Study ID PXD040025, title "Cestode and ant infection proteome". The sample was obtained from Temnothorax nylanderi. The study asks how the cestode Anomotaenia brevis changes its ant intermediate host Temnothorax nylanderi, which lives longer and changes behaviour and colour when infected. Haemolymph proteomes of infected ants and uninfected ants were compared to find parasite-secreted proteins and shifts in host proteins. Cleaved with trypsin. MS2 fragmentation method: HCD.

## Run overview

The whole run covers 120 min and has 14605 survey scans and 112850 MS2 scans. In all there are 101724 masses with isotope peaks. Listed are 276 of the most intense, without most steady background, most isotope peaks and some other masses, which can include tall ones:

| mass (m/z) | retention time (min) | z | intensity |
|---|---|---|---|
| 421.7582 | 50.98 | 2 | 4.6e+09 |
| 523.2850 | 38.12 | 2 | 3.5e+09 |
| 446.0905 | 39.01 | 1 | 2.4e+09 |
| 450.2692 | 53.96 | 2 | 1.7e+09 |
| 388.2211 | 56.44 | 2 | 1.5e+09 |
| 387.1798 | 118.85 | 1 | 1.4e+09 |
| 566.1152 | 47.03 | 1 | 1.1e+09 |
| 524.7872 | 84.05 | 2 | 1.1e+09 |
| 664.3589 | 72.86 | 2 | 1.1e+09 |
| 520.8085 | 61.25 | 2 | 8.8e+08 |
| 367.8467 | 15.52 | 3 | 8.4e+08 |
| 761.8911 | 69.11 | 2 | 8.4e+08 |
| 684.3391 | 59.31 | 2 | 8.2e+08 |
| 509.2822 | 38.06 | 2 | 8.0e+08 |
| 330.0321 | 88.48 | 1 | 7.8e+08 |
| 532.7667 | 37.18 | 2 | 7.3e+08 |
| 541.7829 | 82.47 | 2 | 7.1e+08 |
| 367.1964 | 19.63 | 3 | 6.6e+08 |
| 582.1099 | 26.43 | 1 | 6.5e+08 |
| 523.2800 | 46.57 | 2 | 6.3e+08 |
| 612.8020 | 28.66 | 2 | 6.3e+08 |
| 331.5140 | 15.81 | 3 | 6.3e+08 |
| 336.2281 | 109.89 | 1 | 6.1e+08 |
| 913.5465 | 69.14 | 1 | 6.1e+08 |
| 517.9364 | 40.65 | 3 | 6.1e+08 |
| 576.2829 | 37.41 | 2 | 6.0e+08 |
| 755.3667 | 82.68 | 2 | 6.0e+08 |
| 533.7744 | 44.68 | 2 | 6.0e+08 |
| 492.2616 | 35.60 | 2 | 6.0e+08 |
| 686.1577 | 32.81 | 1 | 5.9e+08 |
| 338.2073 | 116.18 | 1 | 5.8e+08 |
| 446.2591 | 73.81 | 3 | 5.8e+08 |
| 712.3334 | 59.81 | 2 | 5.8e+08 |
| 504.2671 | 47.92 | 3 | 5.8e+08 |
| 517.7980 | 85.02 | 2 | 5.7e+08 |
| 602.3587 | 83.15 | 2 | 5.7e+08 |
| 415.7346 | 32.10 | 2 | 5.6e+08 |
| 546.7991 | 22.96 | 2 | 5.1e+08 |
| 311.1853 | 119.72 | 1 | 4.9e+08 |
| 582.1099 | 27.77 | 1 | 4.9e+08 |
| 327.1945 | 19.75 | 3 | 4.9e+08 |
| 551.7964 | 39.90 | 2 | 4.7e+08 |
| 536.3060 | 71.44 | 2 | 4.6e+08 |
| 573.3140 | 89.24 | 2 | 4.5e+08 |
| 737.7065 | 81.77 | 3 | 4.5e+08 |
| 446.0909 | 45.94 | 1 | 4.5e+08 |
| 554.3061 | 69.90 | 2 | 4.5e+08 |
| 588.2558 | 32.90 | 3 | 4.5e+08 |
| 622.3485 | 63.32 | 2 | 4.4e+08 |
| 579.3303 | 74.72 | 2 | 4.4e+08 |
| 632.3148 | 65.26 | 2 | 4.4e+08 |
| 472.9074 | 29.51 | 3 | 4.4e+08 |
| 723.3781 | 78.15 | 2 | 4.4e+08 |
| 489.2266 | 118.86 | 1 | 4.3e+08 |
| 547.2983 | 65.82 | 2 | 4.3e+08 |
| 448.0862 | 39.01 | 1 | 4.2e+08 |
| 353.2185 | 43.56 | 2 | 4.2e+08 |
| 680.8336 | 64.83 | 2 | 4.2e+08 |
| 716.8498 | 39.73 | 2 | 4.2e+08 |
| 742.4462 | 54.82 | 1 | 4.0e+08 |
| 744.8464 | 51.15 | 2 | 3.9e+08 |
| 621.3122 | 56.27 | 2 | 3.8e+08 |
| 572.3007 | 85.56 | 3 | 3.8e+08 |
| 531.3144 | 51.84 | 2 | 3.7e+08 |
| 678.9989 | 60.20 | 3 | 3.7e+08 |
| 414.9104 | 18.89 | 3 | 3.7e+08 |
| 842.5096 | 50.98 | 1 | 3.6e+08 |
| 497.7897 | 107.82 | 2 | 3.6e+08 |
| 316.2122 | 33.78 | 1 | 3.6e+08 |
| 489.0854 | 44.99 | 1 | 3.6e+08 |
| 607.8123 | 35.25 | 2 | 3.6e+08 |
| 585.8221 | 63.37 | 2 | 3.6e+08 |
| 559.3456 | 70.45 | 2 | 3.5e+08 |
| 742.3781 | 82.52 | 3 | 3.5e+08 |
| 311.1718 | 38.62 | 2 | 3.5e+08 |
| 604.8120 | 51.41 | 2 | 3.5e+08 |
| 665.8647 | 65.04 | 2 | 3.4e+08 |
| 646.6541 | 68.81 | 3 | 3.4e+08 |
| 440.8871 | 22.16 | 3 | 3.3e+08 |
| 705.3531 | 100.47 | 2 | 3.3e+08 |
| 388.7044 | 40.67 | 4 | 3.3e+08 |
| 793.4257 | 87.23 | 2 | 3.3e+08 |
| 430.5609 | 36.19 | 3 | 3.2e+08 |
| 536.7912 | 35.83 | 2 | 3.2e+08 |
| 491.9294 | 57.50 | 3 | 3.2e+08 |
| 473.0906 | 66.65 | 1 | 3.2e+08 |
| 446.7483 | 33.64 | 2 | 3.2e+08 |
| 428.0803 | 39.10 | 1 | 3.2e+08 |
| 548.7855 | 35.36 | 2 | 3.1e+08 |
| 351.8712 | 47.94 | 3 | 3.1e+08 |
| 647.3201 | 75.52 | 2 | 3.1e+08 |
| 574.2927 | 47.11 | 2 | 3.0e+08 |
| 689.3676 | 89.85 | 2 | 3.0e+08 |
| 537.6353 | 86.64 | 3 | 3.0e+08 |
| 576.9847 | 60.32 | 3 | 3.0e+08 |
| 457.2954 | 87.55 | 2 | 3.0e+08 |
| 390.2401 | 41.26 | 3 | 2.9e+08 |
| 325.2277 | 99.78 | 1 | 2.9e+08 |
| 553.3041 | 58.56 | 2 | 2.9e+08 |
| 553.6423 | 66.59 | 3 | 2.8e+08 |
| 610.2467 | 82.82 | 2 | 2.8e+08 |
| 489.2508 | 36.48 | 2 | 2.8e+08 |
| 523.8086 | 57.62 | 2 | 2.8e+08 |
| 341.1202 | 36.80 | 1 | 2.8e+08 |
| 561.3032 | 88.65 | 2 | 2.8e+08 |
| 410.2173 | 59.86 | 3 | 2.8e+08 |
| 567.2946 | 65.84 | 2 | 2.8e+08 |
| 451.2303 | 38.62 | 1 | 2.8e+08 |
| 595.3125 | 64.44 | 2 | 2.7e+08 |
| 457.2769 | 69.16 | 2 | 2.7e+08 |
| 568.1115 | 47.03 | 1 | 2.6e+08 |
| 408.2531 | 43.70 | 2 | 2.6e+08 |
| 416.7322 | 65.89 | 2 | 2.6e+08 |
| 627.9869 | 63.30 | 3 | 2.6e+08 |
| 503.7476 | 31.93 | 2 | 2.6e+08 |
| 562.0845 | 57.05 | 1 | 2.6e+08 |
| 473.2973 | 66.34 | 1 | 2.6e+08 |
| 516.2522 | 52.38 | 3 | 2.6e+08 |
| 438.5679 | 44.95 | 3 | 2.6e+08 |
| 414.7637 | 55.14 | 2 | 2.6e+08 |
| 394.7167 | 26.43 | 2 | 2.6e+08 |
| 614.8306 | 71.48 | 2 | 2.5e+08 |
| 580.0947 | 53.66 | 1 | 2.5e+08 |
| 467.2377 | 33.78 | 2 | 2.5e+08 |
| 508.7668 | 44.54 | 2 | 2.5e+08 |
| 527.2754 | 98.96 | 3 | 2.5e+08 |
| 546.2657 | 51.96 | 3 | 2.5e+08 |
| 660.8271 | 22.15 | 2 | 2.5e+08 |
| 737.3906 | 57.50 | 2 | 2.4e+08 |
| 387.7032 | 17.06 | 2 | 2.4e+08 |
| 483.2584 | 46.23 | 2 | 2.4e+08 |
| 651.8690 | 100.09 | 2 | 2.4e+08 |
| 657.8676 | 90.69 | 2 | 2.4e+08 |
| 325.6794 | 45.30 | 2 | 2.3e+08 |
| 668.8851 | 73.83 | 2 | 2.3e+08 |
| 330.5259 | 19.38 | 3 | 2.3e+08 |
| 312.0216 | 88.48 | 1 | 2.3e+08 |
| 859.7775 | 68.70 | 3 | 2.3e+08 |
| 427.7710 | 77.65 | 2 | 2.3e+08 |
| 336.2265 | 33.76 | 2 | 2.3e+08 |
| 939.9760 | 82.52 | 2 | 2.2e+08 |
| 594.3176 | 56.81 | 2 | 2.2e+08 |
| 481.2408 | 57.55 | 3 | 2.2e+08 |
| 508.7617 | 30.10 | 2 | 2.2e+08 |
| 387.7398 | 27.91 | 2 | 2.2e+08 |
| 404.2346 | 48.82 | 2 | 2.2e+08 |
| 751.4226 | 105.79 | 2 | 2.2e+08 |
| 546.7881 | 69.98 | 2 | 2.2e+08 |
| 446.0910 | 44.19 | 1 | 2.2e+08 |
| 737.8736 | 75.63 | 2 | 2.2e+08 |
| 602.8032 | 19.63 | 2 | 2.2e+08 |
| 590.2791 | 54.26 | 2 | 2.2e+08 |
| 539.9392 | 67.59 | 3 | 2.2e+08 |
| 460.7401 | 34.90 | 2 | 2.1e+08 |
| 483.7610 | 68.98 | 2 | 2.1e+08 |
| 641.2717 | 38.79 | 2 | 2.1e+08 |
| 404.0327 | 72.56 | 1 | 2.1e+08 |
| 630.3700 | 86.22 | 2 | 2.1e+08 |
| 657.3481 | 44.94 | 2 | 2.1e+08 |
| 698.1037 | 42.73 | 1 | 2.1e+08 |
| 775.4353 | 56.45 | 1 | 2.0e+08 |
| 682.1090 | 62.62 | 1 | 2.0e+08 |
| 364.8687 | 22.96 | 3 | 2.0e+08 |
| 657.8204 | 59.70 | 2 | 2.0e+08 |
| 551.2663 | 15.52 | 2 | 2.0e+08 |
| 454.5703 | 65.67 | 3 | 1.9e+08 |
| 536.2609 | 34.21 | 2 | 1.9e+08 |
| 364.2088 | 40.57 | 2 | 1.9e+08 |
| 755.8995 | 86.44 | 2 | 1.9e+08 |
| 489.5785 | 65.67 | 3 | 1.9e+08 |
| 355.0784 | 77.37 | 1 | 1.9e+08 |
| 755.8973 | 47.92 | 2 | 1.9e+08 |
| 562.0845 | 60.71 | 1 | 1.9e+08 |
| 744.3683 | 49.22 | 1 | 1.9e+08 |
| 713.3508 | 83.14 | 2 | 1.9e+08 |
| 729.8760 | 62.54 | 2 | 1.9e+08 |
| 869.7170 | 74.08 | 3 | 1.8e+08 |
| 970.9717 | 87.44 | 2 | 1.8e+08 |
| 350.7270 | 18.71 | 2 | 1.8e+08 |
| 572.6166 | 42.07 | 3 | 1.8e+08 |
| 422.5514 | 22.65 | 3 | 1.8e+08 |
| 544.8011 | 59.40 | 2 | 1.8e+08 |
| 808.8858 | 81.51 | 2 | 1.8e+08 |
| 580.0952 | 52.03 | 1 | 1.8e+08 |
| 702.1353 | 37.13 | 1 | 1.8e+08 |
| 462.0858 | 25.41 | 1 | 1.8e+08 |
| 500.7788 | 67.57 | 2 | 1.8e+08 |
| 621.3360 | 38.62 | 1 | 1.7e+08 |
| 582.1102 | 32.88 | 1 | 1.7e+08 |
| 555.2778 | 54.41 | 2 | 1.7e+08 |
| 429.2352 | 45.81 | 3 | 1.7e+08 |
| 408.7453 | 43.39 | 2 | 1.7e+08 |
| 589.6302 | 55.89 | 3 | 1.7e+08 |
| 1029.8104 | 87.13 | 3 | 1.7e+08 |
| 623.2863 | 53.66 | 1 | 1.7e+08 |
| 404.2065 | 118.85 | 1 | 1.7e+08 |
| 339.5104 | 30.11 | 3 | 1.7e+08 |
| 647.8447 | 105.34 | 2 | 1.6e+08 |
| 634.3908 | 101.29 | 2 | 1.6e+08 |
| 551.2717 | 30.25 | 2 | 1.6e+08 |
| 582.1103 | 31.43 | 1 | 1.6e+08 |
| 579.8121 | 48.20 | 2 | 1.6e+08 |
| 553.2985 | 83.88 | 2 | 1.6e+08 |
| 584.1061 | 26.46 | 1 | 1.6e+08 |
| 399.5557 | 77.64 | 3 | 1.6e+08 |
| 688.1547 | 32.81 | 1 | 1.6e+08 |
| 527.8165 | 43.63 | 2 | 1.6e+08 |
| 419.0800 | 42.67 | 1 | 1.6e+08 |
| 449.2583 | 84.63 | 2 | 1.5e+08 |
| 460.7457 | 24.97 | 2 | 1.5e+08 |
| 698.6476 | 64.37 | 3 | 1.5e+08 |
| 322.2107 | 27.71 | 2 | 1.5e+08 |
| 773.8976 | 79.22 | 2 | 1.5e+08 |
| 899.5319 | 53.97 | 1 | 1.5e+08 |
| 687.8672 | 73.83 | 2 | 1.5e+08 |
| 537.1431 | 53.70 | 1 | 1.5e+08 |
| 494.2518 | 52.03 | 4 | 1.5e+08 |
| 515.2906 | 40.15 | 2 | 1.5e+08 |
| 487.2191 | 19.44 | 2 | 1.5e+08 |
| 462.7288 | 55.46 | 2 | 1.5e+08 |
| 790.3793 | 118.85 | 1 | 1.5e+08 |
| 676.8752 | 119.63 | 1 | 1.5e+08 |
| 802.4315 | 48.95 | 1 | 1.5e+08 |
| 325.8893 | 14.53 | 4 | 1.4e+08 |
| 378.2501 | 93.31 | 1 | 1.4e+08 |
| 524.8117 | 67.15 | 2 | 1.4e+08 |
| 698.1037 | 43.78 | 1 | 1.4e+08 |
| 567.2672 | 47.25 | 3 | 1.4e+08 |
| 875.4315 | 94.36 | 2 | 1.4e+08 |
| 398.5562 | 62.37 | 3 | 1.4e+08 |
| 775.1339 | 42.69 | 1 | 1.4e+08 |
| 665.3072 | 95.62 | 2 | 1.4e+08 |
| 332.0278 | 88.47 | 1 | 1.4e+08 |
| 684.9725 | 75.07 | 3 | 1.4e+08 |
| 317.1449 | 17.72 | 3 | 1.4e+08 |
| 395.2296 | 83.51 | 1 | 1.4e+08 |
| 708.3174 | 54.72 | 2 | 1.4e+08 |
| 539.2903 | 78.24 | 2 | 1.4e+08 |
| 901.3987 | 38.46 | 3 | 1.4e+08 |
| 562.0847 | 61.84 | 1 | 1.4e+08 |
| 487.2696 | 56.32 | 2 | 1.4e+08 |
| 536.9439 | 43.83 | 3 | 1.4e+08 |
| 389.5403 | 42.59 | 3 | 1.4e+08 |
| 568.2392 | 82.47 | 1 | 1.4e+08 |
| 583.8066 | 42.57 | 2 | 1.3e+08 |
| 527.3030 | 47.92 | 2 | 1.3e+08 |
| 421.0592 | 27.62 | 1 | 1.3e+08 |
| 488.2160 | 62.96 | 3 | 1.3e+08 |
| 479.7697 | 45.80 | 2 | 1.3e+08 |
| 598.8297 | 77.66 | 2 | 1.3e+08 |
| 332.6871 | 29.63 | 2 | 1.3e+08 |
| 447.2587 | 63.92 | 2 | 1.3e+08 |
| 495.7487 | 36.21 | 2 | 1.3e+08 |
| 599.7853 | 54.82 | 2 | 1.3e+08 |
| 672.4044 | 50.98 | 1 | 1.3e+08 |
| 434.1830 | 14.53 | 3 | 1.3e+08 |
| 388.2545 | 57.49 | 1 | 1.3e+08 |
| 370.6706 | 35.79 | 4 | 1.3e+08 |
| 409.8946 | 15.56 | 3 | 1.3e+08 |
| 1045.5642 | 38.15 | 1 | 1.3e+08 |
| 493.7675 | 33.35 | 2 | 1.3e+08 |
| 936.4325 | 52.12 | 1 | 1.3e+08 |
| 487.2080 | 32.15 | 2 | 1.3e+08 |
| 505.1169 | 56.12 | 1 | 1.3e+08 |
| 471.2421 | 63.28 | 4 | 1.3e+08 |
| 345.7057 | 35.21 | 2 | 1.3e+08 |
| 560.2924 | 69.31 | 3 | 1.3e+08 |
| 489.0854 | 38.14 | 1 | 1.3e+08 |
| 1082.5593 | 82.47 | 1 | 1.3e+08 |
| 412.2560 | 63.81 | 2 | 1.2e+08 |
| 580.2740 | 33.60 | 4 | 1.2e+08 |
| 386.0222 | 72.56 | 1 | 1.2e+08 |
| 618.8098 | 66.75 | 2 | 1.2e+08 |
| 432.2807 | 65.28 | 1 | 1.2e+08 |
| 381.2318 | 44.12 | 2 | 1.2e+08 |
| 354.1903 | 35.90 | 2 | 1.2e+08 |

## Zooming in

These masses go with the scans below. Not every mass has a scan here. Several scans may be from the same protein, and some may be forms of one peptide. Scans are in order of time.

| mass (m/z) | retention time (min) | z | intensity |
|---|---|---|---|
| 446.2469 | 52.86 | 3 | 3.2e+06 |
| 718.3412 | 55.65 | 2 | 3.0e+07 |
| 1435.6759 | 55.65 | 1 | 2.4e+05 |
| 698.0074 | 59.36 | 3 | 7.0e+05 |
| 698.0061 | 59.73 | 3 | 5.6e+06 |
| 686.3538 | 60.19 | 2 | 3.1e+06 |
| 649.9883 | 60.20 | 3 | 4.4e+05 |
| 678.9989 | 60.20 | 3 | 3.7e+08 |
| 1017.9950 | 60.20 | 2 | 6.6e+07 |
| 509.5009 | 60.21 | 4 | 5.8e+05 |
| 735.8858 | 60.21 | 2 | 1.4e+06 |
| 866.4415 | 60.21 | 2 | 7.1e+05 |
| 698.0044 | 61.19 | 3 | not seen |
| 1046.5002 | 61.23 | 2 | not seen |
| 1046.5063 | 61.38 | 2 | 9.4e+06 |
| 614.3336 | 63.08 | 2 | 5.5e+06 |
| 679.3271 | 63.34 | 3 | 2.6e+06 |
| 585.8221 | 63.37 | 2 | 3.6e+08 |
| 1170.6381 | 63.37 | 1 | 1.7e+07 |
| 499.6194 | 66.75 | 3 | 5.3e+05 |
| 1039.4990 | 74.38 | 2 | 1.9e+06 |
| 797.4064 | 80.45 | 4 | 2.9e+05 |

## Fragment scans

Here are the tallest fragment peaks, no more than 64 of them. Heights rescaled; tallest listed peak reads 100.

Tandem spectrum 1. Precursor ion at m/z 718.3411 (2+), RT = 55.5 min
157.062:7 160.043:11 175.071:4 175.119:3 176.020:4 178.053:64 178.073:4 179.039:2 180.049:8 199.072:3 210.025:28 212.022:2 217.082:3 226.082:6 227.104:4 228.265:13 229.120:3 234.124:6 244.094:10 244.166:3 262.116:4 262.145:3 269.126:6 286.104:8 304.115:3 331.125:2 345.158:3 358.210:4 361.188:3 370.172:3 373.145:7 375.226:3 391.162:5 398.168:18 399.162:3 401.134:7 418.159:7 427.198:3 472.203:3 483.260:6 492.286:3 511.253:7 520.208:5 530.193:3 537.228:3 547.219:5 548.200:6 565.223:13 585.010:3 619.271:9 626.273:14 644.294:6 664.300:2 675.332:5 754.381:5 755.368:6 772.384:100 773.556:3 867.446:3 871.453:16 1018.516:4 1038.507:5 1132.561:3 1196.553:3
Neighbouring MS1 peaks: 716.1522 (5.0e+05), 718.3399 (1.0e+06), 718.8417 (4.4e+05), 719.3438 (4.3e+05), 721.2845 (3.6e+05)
What each peak is: {"157.062": "b2-H2O", "175.071": "b2", "269.126": "internal PGN", "286.104": "b3-H2O", "304.115": "b3", "331.125": "internal SEN", "361.188": "internal NFV", "375.226": "y3", "391.162": "internal ENF", "398.168": "internal PGNE", "401.134": "b4-NH3", "418.159": "b4", "472.203": "internal NEID", "511.253": "internal PGNEI", "537.228": "a5", "547.219": "b5-H2O", "548.200": "b5-NH3", "565.223": "b5", "664.300": "b6", "675.332": "y6", "754.381": "y7-H2O", "755.368": "y7-NH3", "772.384": "y7", "871.453": "y8", "1018.516": "y9", "1132.561": "y10"}
Peptide call: SSENFVPGNEIDK
Probability correct: 99%

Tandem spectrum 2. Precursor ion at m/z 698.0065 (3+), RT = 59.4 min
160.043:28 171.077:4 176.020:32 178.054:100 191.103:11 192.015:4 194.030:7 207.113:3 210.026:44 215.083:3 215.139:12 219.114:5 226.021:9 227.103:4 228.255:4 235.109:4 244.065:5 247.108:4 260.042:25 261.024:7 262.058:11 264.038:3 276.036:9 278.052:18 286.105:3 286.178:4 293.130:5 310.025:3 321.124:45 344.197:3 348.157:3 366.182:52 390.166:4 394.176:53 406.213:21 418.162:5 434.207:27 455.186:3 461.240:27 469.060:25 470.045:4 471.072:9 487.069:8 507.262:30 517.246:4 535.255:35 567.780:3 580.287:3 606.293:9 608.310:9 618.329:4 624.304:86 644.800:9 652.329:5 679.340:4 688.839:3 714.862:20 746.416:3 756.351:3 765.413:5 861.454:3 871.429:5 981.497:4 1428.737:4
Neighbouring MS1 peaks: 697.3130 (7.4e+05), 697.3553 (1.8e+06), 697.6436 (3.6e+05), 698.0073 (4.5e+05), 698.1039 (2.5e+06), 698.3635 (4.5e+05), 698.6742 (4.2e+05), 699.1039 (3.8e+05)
What each peak is: {"286.105": "b3-H2O", "390.166": "a4", "418.162": "b4", "618.329": "y5", "714.862": "y12²⁺", "746.416": "y6", "861.454": "y7", "1428.737": "y12"}
Peptide call: SSENFVPGNE[Carbamidomethyl]IDKPC[Carbamidomethyl]TIK
Probability correct: 35%
Other candidates: another sequence or form (65%)

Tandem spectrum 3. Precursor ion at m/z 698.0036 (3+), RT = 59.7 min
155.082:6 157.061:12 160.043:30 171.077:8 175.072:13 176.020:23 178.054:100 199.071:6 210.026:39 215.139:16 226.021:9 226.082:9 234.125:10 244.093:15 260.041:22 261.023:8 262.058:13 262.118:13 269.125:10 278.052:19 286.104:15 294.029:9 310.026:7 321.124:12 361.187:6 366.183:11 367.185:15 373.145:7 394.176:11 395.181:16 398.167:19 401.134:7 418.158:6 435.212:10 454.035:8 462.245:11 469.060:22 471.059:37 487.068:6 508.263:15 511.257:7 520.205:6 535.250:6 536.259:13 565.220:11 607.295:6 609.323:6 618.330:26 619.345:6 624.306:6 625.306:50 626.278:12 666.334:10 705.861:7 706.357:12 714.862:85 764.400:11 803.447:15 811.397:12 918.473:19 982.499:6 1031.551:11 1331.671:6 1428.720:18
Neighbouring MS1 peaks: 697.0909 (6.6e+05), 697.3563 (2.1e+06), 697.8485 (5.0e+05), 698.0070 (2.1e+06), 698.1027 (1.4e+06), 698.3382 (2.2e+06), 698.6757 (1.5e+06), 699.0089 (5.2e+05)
Relative to scan 1, this peptide measures about 656.32 Da heavier. Shared peaks include that scan's b2 and b4. Shifted by that mass: that scan's y3 to 1031.551 (y8 here), y6 to 1331.671 (y11 here), y7 to 1428.720 (y12 here).
What each peak is: {"157.061": "b2-H2O", "175.072": "b2", "269.125": "internal PGN", "286.104": "b3-H2O", "361.187": "internal NFV", "398.167": "internal PGNE", "401.134": "b4-NH3", "418.158": "b4", "618.330": "y5", "626.278": "internal PGNEID", "666.334": "y11²⁺", "705.861": "y12-H2O²⁺", "706.357": "y12-NH3²⁺", "714.862": "y12²⁺", "764.400": "y13²⁺", "803.447": "y6", "918.473": "y7", "1031.551": "y8", "1331.671": "y11", "1428.720": "y12"}
Peptide call: SSENFVPGNEIDK[Carbamidomethyl]PC[Carbamidomethyl]TIK
Probability correct: 85%
Other candidates: another sequence or form (15%)

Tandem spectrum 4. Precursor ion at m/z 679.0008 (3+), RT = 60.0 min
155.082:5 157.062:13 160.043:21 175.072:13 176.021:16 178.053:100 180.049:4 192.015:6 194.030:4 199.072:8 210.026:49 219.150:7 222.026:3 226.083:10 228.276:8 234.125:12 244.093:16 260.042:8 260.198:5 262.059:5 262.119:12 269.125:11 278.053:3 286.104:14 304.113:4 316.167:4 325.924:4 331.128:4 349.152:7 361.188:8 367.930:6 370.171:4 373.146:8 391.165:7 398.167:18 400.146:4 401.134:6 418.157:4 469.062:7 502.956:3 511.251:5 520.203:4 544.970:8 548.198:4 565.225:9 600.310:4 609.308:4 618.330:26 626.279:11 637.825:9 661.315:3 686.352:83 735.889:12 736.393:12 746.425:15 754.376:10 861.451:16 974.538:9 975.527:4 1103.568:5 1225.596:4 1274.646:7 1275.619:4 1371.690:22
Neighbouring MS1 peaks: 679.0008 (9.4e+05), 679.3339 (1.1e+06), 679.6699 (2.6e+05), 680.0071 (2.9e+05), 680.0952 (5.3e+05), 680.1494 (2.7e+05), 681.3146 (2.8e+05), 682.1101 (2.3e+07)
Relative to scan 3, this peptide measures about 57.01 Da lighter. The peaks in common include scan 3's b2, b4 and y5. Moved by the same mass, divided by the ion's charge: that scan's y6 to 746.425, y7 to 861.451, y8 to 974.538, y11 to 1274.646, y11²⁺ to 637.825.
What each peak is: {"157.062": "b2-H2O", "175.072": "b2", "260.198": "y2", "269.125": "internal PGN", "286.104": "b3-H2O", "304.113": "b3", "331.128": "internal SEN", "361.188": "internal NFV", "391.165": "internal ENF", "398.167": "internal PGNE", "400.146": "b4-H2O", "401.134": "b4-NH3", "418.157": "b4", "511.251": "internal PGNEI", "548.198": "b5-NH3", "565.225": "b5", "600.310": "y5-H2O", "609.308": "y10²⁺", "618.330": "y5", "626.279": "internal PGNEID", "637.825": "y11²⁺", "686.352": "y12²⁺", "735.889": "y13²⁺", "736.393": "y13²⁺ iso1", "746.425": "y6", "861.451": "y7", "974.538": "y8", "1103.568": "y9", "1274.646": "y11", "1371.690": "y12"}
Peptide call: SSENFVPGNEIDKPC[Carbamidomethyl]TIK
Probability correct: 99%

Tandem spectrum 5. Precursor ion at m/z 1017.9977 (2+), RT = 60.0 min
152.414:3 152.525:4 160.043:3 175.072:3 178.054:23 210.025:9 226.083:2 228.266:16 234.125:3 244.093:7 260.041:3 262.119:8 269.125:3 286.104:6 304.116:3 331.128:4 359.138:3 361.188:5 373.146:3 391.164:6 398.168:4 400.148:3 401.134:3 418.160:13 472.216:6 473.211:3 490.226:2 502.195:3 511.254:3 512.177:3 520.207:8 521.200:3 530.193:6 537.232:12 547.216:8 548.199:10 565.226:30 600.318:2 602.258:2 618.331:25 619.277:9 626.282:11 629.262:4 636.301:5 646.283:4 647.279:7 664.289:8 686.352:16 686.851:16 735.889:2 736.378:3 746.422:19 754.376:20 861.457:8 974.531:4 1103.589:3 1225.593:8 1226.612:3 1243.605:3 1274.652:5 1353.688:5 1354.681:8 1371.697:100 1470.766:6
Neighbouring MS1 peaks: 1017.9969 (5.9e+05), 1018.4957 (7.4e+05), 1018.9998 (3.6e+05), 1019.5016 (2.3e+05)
The same neutral mass as scan 4, at another charge and at about the same time. Recurring here: scan 4's y6, y7, y8, y9, y11, y12, y12²⁺ and y13²⁺.
What each peak is: {"175.072": "b2", "226.083": "internal EN-H2O", "234.125": "internal NF-CO", "244.093": "internal EN", "262.119": "internal NF", "269.125": "internal PGN", "286.104": "b3-H2O", "304.116": "b3", "331.128": "internal SEN", "359.138": "internal PC[Carbamidomethyl]T", "361.188": "internal NFV", "391.164": "internal ENF", "398.168": "internal PGNE", "400.148": "b4-H2O", "401.134": "b4-NH3", "418.160": "b4", "511.254": "internal PGNEI", "537.232": "a5", "547.216": "b5-H2O", "548.199": "b5-NH3", "565.226": "b5", "600.318": "y5-H2O", "618.331": "y5", "626.282": "internal PGNEID", "636.301": "a6", "646.283": "b6-H2O", "647.279": "b6-NH3", "664.289": "b6", "686.352": "y12²⁺", "686.851": "y12²⁺ iso1", "735.889": "y13²⁺", "746.422": "y6", "861.457": "y7", "974.531": "y8", "1103.589": "y9", "1274.652": "y11", "1353.688": "y12-H2O", "1354.681": "y12-NH3", "1371.697": "y12", "1470.766": "y13"}
Peptide call: SSENFVPGNEIDKPC[Carbamidomethyl]TIK
Probability correct: 99%

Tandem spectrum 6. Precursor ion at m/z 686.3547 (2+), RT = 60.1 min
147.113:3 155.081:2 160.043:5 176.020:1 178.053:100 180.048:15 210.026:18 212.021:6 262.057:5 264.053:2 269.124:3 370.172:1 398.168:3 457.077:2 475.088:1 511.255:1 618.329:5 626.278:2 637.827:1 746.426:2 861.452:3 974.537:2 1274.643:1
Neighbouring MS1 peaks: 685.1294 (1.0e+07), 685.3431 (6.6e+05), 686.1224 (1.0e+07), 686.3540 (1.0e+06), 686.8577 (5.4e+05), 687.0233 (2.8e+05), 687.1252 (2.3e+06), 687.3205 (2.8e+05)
Compared with scan 4, this peptide measures about 663.29 Da lighter. The two peak together, so the shorter may have broken off the longer in the ion source. The peaks in common include that scan's y5, y6, y7, y8, y11 and y11²⁺.
What each peak is: {"147.113": "y1", "155.081": "b2", "269.124": "b3", "370.172": "a4", "398.168": "b4", "511.255": "b5", "618.329": "y5", "626.278": "b6", "637.827": "y11²⁺", "746.426": "y6", "861.452": "y7", "974.537": "y8", "1274.643": "y11"}
Peptide call: PGNEIDKPC[Carbamidomethyl]TIK
Probability correct: 99%

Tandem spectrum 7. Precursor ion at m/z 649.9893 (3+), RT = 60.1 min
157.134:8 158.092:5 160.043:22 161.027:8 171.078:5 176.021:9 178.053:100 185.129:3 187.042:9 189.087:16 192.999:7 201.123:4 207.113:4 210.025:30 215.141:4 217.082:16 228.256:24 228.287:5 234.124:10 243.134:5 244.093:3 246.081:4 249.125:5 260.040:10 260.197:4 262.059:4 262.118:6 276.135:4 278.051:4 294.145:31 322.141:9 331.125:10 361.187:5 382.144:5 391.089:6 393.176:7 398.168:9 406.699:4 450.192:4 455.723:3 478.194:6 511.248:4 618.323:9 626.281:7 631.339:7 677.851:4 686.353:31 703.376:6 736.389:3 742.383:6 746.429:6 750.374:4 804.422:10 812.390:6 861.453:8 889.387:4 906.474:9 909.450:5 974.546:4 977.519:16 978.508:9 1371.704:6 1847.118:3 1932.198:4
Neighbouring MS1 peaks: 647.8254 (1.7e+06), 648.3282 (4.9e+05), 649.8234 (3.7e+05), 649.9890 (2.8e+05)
Against scan 4, this peptide measures about 87.03 Da lighter. The two peak together, so the shorter may have broken off the longer in the ion source. Shared peaks include scan 4's y2, y5, y6, y7, y8, y12 and y12²⁺. Moved by the same mass: that scan's b3 to 217.082 (b2 here), b4 to 331.125 (b3 here), b5 to 478.194 (b4 here).
What each peak is: {"189.087": "a2", "217.082": "b2", "260.197": "y2", "331.125": "b3", "478.194": "b4", "618.323": "y5", "686.353": "y12²⁺", "746.429": "y6", "861.453": "y7", "974.546": "y8", "1371.704": "y12"}
Peptide call: SENFVPGNEIDKPC[Carbamidomethyl]TIK
Probability correct: 99%

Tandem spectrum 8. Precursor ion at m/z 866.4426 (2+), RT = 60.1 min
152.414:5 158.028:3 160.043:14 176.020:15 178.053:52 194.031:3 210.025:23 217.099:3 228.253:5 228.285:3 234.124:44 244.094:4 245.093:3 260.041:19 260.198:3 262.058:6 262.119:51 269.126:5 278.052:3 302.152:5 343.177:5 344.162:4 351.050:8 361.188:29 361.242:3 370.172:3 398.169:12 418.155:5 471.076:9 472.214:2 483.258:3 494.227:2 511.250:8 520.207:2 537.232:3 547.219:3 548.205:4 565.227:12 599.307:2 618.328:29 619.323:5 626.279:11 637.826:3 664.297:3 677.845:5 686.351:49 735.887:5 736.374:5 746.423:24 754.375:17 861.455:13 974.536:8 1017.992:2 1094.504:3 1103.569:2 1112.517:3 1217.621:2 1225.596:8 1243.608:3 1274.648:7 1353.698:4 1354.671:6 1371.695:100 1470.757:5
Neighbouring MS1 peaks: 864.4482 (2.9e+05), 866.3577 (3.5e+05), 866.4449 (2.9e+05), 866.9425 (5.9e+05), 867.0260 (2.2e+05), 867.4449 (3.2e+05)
Relative to scan 7, this peptide measures about 216.08 Da lighter. The two peak together, so the shorter may have broken off the longer in the ion source. The peaks in common include that scan's y2, y5, y6, y7, y8, y12 and y12²⁺. Shifted by that mass: scan 7's b4 to 262.119 (b2 here).
What each peak is: {"234.124": "a2", "244.094": "internal NE", "245.093": "b2-NH3", "260.198": "y2", "262.119": "b2", "269.126": "internal PGN", "343.177": "b3-H2O", "344.162": "b3-NH3", "361.188": "b3", "361.242": "y3", "398.169": "internal PGNE", "511.250": "internal PGNEI", "618.328": "y5", "626.279": "internal PGNEID", "637.826": "y11²⁺", "677.845": "y12-NH3²⁺", "686.351": "y12²⁺", "735.887": "y13²⁺", "746.423": "y6", "861.455": "y7", "974.536": "y8", "1103.569": "y9", "1217.621": "y10", "1274.648": "y11", "1353.698": "y12-H2O", "1354.671": "y12-NH3", "1371.695": "y12", "1470.757": "y13"}
Peptide call: NFVPGNEIDKPC[Carbamidomethyl]TIK
Probability correct: 99%

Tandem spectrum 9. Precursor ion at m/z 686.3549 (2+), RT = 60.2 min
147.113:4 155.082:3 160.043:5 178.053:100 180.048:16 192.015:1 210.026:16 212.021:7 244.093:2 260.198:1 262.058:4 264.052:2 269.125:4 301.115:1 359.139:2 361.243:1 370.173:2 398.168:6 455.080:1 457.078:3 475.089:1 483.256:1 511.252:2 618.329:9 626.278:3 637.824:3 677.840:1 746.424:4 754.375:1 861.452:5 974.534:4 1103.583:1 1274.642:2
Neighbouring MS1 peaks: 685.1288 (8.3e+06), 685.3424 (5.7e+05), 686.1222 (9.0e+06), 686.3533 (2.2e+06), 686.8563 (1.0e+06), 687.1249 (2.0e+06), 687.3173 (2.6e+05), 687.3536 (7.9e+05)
The same precursor as scan 6 and at about the same time. The peaks in common include that scan's b6, y1, y5, y6, y7, y8, y11 and y11²⁺.
What each peak is: {"147.113": "y1", "155.082": "b2", "260.198": "y2", "269.125": "b3", "301.115": "internal GNE", "359.139": "internal PC[Carbamidomethyl]T", "361.243": "y3", "370.173": "a4", "398.168": "b4", "483.256": "a5", "511.252": "b5", "618.329": "y5", "626.278": "b6", "637.824": "y11²⁺", "677.840": "precursor-NH3²⁺", "746.424": "y6", "754.375": "b7", "861.452": "y7", "974.534": "y8", "1103.583": "y9", "1274.642": "y11"}
Peptide call: PGNEIDKPC[Carbamidomethyl]TIK
Probability correct: 99%

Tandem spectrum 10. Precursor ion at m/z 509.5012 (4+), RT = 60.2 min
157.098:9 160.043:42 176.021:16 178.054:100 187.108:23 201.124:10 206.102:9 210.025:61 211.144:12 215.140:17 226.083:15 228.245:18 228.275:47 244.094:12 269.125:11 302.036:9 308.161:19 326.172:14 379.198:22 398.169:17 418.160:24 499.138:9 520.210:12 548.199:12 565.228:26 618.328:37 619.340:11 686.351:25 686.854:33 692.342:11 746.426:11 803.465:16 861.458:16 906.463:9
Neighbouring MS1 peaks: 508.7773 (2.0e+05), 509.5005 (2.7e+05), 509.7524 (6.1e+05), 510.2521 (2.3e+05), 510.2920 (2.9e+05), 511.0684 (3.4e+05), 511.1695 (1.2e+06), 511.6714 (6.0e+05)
Same neutral mass as scan 4, at another charge and at about the same time. The peaks in common include scan 4's b4, b5, y5, y6, y7 and y12²⁺.
What each peak is: {"269.125": "internal PGN", "398.169": "internal PGNE", "418.160": "b4", "548.199": "b5-NH3", "565.228": "b5", "618.328": "y5", "686.351": "y12²⁺", "686.854": "y12²⁺ iso1", "746.426": "y6", "861.458": "y7"}
Peptide call: SSENFVPGNEIDKPC[Carbamidomethyl]TIK
Probability correct: 90%

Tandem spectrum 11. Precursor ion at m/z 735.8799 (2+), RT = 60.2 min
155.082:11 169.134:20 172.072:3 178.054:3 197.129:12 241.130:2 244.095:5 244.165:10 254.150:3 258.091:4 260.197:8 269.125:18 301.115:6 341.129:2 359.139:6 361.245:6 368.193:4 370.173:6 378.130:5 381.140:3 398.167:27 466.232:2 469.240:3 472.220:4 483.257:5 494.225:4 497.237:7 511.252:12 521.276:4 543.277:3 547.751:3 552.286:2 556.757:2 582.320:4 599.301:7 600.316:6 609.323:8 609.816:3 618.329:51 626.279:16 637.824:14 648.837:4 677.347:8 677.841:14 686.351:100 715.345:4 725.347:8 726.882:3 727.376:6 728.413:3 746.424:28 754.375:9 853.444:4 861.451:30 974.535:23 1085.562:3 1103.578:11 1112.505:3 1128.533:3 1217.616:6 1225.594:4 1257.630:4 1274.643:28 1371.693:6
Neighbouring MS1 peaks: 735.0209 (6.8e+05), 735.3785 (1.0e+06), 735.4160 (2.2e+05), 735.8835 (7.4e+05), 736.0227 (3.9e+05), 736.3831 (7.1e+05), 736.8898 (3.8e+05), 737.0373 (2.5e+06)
Compared with scan 9, this peptide measures about 99.05 Da heavier. The two peak together, so the shorter may have broken off the longer in the ion source. Shared peaks include that scan's y3, y5, y6, y7, y8, y9, y11 and y11²⁺. Moved by the same mass: scan 9's b7 to 853.444 (b8 here).
What each peak is: {"155.082": "internal PG", "169.134": "a2", "172.072": "internal GN", "197.129": "b2", "244.095": "internal NE", "254.150": "b3", "258.091": "internal PC[Carbamidomethyl]", "260.197": "y2", "269.125": "internal PGN", "301.115": "internal GNE", "341.129": "internal PC[Carbamidomethyl]T-H2O", "359.139": "internal PC[Carbamidomethyl]T", "361.245": "y3", "368.193": "b4", "398.167": "internal PGNE", "469.240": "a5", "472.220": "internal PC[Carbamidomethyl]TI", "497.237": "b5", "511.252": "internal PGNEI", "521.276": "y4", "600.316": "y5-H2O", "618.329": "y5", "626.279": "internal PGNEID", "637.824": "y11²⁺", "677.347": "y12-H2O²⁺", "677.841": "y12-NH3²⁺", "686.351": "y12²⁺", "725.347": "b7", "726.882": "precursor-H2O²⁺", "727.376": "precursor-NH3²⁺", "728.413": "y6-H2O", "746.424": "y6", "853.444": "b8", "861.451": "y7", "974.535": "y8", "1085.562": "y9-H2O", "1103.578": "y9", "1217.616": "y10", "1274.643": "y11", "1371.693": "y12"}
Peptide call: VPGNEIDKPC[Carbamidomethyl]TIK
Probability correct: 90%

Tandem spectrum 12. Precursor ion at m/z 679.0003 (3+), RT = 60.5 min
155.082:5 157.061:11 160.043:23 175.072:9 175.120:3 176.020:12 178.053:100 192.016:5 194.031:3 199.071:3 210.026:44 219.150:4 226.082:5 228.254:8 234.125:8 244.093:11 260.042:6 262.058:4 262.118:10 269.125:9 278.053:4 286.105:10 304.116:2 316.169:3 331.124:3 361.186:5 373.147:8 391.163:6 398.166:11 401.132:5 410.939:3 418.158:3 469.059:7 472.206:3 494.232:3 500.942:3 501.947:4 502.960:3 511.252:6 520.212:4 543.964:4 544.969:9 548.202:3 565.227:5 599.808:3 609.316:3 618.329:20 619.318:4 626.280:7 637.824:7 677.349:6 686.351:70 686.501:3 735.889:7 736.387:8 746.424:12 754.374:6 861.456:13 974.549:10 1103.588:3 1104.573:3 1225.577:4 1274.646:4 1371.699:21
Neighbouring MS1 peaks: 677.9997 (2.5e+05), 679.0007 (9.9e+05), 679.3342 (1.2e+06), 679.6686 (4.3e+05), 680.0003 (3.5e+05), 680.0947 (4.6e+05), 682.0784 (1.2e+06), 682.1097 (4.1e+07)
Same precursor as scan 4. The peaks in common include that scan's y8, y9, y10²⁺, y11, y11²⁺, y12, y12²⁺ and y13²⁺.
What each peak is: {"157.061": "b2-H2O", "175.072": "b2", "269.125": "internal PGN", "286.105": "b3-H2O", "304.116": "b3", "331.124": "internal SEN", "361.186": "internal NFV", "391.163": "internal ENF", "398.166": "internal PGNE", "401.132": "b4-NH3", "418.158": "b4", "472.206": "internal NEID", "511.252": "internal PGNEI", "548.202": "b5-NH3", "565.227": "b5", "609.316": "y10²⁺", "618.329": "y5", "626.280": "internal PGNEID", "637.824": "y11²⁺", "677.349": "y12-H2O²⁺", "686.351": "y12²⁺", "735.889": "y13²⁺", "736.387": "y13²⁺ iso1", "746.424": "y6", "861.456": "y7", "974.549": "y8", "1103.588": "y9", "1274.646": "y11", "1371.699": "y12"}
Peptide call: SSENFVPGNEIDKPC[Carbamidomethyl]TIK
Probability correct: 99%

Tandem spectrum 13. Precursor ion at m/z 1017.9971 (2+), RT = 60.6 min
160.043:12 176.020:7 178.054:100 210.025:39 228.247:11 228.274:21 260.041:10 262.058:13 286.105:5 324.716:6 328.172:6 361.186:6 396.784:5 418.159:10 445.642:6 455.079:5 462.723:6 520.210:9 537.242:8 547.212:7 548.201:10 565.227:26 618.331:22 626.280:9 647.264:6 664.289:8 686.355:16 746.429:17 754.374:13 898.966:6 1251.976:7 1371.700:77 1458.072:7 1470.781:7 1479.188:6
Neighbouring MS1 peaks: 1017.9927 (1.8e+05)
Same neutral mass as scan 12, at another charge and at about the same time. Shared peaks include scan 12's b4, b5, y5, y6, y12 and y12²⁺.
What each peak is: {"286.105": "b3-H2O", "361.186": "internal NFV", "418.159": "b4", "547.212": "b5-H2O", "548.201": "b5-NH3", "565.227": "b5", "618.331": "y5", "626.280": "internal PGNEID", "647.264": "b6-NH3", "664.289": "b6", "686.355": "y12²⁺", "746.429": "y6", "1371.700": "y12", "1470.781": "y13"}
Peptide call: SSENFVPGNEIDKPC[Carbamidomethyl]TIK
Probability correct: 90%

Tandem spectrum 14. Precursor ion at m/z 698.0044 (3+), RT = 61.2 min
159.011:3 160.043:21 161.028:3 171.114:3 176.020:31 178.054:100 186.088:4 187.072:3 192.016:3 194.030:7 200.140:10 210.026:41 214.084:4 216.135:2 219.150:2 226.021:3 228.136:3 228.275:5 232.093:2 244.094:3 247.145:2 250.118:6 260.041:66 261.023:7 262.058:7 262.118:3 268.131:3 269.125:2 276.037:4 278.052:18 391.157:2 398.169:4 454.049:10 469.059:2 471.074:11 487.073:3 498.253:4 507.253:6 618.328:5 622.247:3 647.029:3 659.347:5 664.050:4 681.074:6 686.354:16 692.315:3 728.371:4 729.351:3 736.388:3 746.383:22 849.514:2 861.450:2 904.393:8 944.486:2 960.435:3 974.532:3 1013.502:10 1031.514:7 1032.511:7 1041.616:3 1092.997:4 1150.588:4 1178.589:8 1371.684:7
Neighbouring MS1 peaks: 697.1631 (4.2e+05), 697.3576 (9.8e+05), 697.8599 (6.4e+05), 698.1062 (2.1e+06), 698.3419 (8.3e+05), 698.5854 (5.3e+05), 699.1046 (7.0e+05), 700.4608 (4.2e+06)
What each peak is: {"214.084": "b2-H2O", "232.093": "b2", "618.328": "y5", "622.247": "b5", "686.354": "y12²⁺", "861.450": "y7", "974.532": "y8", "1371.684": "y12"}
Peptide call: [Carbamidomethyl]-SSENFVPGNEIDKPC[Carbamidomethyl]TIK
Probability correct: 40%
Other candidates: another sequence or form (60%)

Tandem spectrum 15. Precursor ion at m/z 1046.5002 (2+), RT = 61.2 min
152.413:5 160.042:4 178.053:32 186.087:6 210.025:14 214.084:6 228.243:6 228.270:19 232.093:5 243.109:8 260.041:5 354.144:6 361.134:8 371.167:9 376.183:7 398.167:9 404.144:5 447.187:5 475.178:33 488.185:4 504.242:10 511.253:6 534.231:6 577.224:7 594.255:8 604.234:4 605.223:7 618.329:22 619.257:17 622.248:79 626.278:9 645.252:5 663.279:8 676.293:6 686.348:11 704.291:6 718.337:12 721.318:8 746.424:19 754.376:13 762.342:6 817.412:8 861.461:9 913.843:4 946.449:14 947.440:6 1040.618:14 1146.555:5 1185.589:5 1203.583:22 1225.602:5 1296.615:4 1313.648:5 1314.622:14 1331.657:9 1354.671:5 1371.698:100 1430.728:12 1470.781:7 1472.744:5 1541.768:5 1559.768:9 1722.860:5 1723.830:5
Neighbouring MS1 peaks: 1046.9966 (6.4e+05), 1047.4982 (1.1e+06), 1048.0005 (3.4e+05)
What each peak is: {"214.084": "b2-H2O", "232.093": "b2", "361.134": "b3", "398.167": "internal PGNE", "447.187": "a4", "475.178": "b4", "511.253": "internal PGNEI", "594.255": "a5", "604.234": "b5-H2O", "605.223": "b5-NH3", "618.329": "y5", "622.248": "b5", "626.278": "internal PGNEID", "686.348": "y12²⁺", "704.291": "b6-NH3", "721.318": "b6", "746.424": "y6", "861.461": "y7", "1354.671": "y12-NH3", "1371.698": "y12", "1470.781": "y13"}
Peptide call: [Carbamidomethyl]-SSENFVPGNEIDKPC[Carbamidomethyl]TIK
Probability correct: 35%
Other candidates: another sequence or form (65%)

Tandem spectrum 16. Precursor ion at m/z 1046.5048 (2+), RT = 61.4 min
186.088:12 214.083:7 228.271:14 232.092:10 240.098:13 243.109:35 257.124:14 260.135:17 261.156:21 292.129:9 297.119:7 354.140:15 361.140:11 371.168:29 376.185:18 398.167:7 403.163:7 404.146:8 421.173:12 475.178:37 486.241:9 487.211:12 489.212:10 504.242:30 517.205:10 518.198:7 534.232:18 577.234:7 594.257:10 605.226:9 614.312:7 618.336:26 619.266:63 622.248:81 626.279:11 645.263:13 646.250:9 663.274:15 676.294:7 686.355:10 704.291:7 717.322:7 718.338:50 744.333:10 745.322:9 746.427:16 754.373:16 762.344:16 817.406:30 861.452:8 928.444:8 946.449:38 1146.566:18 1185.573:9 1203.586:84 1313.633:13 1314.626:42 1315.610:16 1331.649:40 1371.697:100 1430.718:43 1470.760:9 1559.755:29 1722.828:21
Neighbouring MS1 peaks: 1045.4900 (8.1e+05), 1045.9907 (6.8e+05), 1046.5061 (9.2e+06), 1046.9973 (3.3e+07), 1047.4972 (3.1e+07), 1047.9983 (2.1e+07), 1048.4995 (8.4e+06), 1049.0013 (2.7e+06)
What each peak is: {"214.083": "b2-H2O", "232.092": "b2", "361.140": "b3", "398.167": "internal PGNE", "475.178": "b4", "504.242": "y4-NH3", "594.257": "a5", "605.226": "b5-NH3", "618.336": "y5", "622.248": "b5", "626.279": "internal PGNEID", "686.355": "y12²⁺", "704.291": "b6-NH3", "746.427": "y6", "861.452": "y7", "1371.697": "y12", "1470.760": "y13"}
Peptide call: [Carbamidomethyl]-SSENFVPGNEIDKPC[Carbamidomethyl]TIK
Probability correct: 35%
Other candidates: another sequence or form (65%)

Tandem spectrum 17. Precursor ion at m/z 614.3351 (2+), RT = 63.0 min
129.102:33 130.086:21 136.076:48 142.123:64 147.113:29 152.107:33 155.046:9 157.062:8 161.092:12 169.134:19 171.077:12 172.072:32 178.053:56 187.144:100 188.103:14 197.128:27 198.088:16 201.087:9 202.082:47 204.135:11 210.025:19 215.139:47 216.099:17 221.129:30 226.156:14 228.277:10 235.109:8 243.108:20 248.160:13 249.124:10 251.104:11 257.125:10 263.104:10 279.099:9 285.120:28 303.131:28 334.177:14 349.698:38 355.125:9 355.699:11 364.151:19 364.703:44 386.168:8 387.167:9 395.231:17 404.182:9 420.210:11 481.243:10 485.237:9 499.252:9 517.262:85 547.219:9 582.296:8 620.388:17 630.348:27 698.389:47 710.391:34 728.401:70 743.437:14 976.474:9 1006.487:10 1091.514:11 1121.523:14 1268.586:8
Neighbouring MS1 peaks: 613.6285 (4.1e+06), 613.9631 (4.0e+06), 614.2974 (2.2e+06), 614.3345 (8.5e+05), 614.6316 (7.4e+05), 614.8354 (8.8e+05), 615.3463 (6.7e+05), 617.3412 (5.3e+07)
What each peak is: {"129.102": "y1-H2O", "130.086": "y1-NH3", "147.113": "y1", "155.046": "b2-NH3", "172.072": "b2", "243.108": "b3", "355.125": "b4-NH3", "420.210": "y3", "485.237": "b5", "499.252": "y4-H2O", "517.262": "y4", "630.348": "y5", "743.437": "y6"}
Peptide call: GNAELILPSE[Carbamidomethyl]K
Probability correct: 75%
Other candidates: another sequence or form (25%)

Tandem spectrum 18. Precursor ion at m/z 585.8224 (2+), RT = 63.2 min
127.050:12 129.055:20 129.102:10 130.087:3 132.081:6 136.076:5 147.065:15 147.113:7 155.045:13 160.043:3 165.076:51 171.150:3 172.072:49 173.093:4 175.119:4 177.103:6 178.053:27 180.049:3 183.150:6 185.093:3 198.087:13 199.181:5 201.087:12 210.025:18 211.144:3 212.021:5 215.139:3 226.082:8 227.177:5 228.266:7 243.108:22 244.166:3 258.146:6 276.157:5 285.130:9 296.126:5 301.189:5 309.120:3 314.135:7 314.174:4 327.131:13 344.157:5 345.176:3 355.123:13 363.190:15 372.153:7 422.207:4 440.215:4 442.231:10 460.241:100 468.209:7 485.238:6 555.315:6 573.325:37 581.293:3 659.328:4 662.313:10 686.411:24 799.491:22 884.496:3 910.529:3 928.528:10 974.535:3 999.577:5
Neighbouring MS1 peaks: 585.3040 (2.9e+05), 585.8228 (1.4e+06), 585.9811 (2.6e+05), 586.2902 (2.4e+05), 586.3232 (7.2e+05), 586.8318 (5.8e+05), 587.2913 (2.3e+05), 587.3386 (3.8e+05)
What each peak is: {"129.102": "y1-H2O", "130.087": "y1-NH3", "147.113": "y1", "155.045": "b2-NH3", "172.072": "b2", "173.093": "internal AE-CO", "183.150": "internal LP-CO", "185.093": "internal PS", "199.181": "internal LI-CO", "201.087": "internal AE", "211.144": "internal LP", "226.082": "b3-NH3", "227.177": "internal LI", "243.108": "b3", "258.146": "y2-H2O", "276.157": "y2", "296.126": "internal PSE-H2O", "314.135": "internal PSE", "314.174": "internal AEL", "344.157": "a4", "345.176": "y3-H2O", "355.123": "b4-NH3", "363.190": "y3", "372.153": "b4", "442.231": "y4-H2O", "460.241": "y4", "468.209": "b5-NH3", "485.238": "b5", "555.315": "y5-H2O", "573.325": "y5", "581.293": "b6-NH3", "686.411": "y6", "799.491": "y7", "910.529": "y8-H2O", "928.528": "y8", "999.577": "y9"}
Peptide call: GNAELILPSEK
Probability correct: 99%

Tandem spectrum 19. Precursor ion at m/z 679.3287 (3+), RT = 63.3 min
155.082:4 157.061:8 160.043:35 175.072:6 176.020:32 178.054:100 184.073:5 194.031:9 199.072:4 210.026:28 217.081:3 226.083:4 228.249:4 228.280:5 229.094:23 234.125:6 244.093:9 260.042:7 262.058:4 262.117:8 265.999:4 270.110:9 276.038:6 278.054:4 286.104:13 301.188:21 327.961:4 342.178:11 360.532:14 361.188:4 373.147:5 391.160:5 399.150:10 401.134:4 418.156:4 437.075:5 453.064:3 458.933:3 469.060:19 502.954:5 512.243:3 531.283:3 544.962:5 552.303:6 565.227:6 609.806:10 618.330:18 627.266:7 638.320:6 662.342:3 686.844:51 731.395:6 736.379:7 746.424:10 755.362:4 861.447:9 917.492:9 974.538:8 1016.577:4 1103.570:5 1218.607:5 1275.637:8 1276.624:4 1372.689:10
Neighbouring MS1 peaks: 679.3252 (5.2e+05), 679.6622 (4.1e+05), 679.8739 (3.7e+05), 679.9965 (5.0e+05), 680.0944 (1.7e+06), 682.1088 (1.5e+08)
Relative to scan 5, the neutral mass is about 0.98 Da heavier. Shared peaks include that scan's b2, b4, b5, y5, y6, y7, y8 and y9. Shifted by that mass, divided by the ion's charge: scan 5's y11 to 1275.637, y12 to 1372.689, y12²⁺ to 686.844, y13²⁺ to 736.379.
What each peak is: {"157.061": "b2-H2O", "175.072": "b2", "270.110": "internal PGN[Deamidated]", "286.104": "b3-H2O", "361.188": "internal NFV", "391.160": "internal ENF", "399.150": "internal PGN[Deamidated]E", "401.134": "b4-NH3", "418.156": "b4", "552.303": "y9²⁺", "565.227": "b5", "609.806": "y10²⁺", "618.330": "y5", "627.266": "internal PGN[Deamidated]EID", "638.320": "y11²⁺", "686.844": "y12²⁺", "736.379": "y13²⁺", "746.424": "y6", "861.447": "y7", "974.538": "y8", "1103.570": "y9", "1218.607": "y10", "1275.637": "y11", "1372.689": "y12"}
Peptide call: SSENFVPGN[Deamidated]EIDKPC[Carbamidomethyl]TIK
Probability correct: 99%

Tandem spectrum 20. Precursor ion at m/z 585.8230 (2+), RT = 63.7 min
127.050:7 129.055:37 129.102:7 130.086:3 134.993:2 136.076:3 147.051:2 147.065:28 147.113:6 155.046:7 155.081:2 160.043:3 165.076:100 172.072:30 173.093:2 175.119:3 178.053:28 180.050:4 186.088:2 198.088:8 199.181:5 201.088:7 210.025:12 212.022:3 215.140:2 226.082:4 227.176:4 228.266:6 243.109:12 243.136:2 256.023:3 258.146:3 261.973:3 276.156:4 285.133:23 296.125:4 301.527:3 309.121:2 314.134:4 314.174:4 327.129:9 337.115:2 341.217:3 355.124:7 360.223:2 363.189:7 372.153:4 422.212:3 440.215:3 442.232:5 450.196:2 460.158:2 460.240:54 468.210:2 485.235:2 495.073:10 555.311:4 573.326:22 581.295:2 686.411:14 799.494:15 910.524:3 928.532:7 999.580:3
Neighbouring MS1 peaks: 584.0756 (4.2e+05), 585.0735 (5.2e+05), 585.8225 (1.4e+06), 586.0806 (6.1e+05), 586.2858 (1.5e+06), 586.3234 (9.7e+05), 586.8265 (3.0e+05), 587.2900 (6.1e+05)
Same precursor as scan 18. Recurring here: scan 18's y2, y3, y4, y5, y6, y7, y8 and y9.
What each peak is: {"129.102": "y1-H2O", "130.086": "y1-NH3", "147.113": "y1", "155.046": "b2-NH3", "172.072": "b2", "226.082": "b3-NH3", "243.109": "b3", "258.146": "y2-H2O", "276.156": "y2", "296.125": "internal PSE-H2O", "314.134": "internal PSE", "314.174": "internal AEL", "355.124": "b4-NH3", "363.189": "y3", "372.153": "b4", "442.232": "y4-H2O", "460.240": "y4", "468.210": "b5-NH3", "485.235": "b5", "555.311": "y5-H2O", "573.326": "y5", "581.295": "b6-NH3", "686.411": "y6", "799.494": "y7", "910.524": "y8-H2O", "928.532": "y8", "999.580": "y9"}
Peptide call: GNAELILPSEK
Probability correct: 99%

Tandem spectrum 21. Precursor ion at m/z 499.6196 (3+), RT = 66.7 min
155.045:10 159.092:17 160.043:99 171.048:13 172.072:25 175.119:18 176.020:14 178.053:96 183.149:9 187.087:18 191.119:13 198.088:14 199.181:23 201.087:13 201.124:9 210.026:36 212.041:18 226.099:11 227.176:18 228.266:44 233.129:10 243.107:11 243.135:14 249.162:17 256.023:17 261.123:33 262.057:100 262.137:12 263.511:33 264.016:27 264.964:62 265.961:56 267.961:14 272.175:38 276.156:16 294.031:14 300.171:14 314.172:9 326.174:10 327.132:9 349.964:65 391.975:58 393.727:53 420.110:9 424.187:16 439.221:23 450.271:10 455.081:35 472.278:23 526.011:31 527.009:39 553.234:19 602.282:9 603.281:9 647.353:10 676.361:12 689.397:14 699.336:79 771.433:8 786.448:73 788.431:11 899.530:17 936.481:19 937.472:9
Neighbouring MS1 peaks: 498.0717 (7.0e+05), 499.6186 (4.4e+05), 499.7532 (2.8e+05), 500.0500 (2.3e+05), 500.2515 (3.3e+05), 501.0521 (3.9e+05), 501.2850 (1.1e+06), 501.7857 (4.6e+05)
What each peak is: {"155.045": "b2-NH3", "172.072": "b2", "175.119": "y1", "243.107": "b3", "393.727": "y6²⁺", "450.271": "y7²⁺", "689.397": "y5", "786.448": "y6", "899.530": "y7"}
Peptide call: GNAELILPSE[Carbamidomethyl]KLR
Probability correct: 25%
Other candidates: GNAELILPSEK[Carbamidomethyl]LR (15%); another sequence or form (60%)
Localization is not certain.

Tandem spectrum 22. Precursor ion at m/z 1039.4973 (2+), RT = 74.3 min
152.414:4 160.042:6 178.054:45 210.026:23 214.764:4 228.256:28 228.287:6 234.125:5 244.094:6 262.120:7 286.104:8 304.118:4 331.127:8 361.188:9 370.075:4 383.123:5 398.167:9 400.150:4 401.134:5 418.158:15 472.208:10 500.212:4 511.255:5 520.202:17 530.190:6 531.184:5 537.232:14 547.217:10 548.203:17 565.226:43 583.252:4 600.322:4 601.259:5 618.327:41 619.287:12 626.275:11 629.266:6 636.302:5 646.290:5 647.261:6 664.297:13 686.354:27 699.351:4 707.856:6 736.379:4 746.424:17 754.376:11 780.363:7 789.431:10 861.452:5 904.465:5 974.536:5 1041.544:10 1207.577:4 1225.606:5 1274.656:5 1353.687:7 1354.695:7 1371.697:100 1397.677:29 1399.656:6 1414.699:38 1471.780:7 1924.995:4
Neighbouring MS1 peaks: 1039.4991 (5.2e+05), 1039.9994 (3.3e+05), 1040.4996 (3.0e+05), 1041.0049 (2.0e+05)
What each peak is: -
Peptide call: unknown

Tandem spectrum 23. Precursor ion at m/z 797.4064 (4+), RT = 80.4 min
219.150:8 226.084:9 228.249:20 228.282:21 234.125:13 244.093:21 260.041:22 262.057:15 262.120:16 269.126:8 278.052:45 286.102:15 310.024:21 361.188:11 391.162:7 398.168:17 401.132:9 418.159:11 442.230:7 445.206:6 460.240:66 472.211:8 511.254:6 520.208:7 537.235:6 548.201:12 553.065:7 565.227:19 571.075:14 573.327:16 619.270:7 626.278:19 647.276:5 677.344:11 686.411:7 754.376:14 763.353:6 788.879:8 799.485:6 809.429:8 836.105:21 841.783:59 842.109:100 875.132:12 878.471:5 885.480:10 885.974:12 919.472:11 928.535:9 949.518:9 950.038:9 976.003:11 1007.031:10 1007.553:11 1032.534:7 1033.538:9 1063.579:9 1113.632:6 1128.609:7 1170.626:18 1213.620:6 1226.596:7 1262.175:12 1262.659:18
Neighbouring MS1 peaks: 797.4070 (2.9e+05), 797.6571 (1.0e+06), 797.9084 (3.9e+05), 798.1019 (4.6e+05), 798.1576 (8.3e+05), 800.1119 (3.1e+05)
Compared with scan 3, this peptide measures about 1094.61 Da heavier. The peaks in common include that scan's b4. Shifted by that mass, divided by the ion's charge: that scan's y11²⁺ to 1213.620 (y22²⁺ here), y12²⁺ to 1262.175 (y23²⁺ here).
What each peak is: {"269.126": "internal PGN", "286.102": "b3-H2O", "361.188": "internal NFV", "391.162": "internal ENF", "398.168": "internal PGNE", "401.132": "b4-NH3", "418.159": "b4", "442.230": "y4-H2O", "460.240": "y4", "511.254": "internal PGNEI", "537.235": "a5", "548.201": "b5-NH3", "565.227": "b5", "573.327": "y5", "626.278": "internal PGNEID", "647.276": "b6-NH3", "686.411": "y6", "799.485": "y7", "809.429": "y22³⁺", "841.783": "y23³⁺", "885.480": "y16²⁺", "928.535": "y8", "949.518": "y17²⁺", "1007.031": "y18²⁺", "1063.579": "y19²⁺", "1113.632": "y10", "1170.626": "y11", "1213.620": "y22²⁺", "1262.175": "y23²⁺"}
Peptide call: SSENFVPGNEIDKPC[Carbamidomethyl]TIKGNAELILPSEK
Probability correct: 99%

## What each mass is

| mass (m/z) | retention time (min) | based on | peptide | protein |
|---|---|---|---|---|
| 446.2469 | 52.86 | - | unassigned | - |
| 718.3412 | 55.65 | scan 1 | SSENFVPGNEIDK | Apolipophorins (A0A4S2KSG0) |
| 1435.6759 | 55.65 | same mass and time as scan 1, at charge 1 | SSENFVPGNEIDK | Apolipophorins (A0A4S2KSG0) |
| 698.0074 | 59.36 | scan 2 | SSENFVPGNE[Carbamidomethyl]IDKPC[Carbamidomethyl]TIK (only a guess) | Apolipophorins (A0A4S2KSG0), if the peptide is right |
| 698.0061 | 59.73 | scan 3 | SSENFVPGNEIDK[Carbamidomethyl]PC[Carbamidomethyl]TIK | Apolipophorins (A0A4S2KSG0) |
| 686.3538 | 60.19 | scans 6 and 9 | PGNEIDKPC[Carbamidomethyl]TIK | Apolipophorins (A0A4S2KSG0) |
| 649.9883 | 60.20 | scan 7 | SENFVPGNEIDKPC[Carbamidomethyl]TIK | Apolipophorins (A0A4S2KSG0) |
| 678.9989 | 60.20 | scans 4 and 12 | SSENFVPGNEIDKPC[Carbamidomethyl]TIK | Apolipophorins (A0A4S2KSG0) |
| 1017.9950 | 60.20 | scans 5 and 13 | SSENFVPGNEIDKPC[Carbamidomethyl]TIK | Apolipophorins (A0A4S2KSG0) |
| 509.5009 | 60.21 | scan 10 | SSENFVPGNEIDKPC[Carbamidomethyl]TIK | Apolipophorins (A0A4S2KSG0) |
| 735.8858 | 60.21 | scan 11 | VPGNEIDKPC[Carbamidomethyl]TIK | Apolipophorins (A0A4S2KSG0) |
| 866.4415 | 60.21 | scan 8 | NFVPGNEIDKPC[Carbamidomethyl]TIK | Apolipophorins (A0A4S2KSG0) |
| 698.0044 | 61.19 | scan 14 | [Carbamidomethyl]-SSENFVPGNEIDKPC[Carbamidomethyl]TIK (only a guess) | Apolipophorins (A0A4S2KSG0), if the peptide is right |
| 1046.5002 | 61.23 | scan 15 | [Carbamidomethyl]-SSENFVPGNEIDKPC[Carbamidomethyl]TIK (only a guess) | Apolipophorins (A0A4S2KSG0), if the peptide is right |
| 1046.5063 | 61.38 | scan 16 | [Carbamidomethyl]-SSENFVPGNEIDKPC[Carbamidomethyl]TIK (only a guess) | Apolipophorins (A0A4S2KSG0), if the peptide is right |
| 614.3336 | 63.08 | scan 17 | GNAELILPSE[Carbamidomethyl]K (uncertain) | Apolipophorins (A0A4S2KSG0), if the peptide is right |
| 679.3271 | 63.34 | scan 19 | SSENFVPGN[Deamidated]EIDKPC[Carbamidomethyl]TIK | Apolipophorins (A0A4S2KSG0) |
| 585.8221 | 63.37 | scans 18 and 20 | GNAELILPSEK | Apolipophorins (A0A4S2KSG0) |
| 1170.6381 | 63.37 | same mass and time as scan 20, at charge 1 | GNAELILPSEK | Apolipophorins (A0A4S2KSG0) |
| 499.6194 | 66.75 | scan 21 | GNAELILPSE[Carbamidomethyl]KLR (only a guess) | Apolipophorins (A0A4S2KSG0), if the peptide is right |
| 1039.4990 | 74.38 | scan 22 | unassigned | - |
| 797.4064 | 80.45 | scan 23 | SSENFVPGNEIDKPC[Carbamidomethyl]TIKGNAELILPSEK | Apolipophorins (A0A4S2KSG0) |

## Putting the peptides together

- Scans 1, 3, 4, 5, 6, 7, 8, 9, 10, 11, 12, 13, 18, 19, 20 and 23: 8 peptides of Apolipophorins (DBV15_00558, A0A4S2KSG0, Temnothorax longispinosus). These scans cover residues 1737-1765 of its 3437 residues. Scans 2, 14, 15, 16, 17 and 21 may belong here too.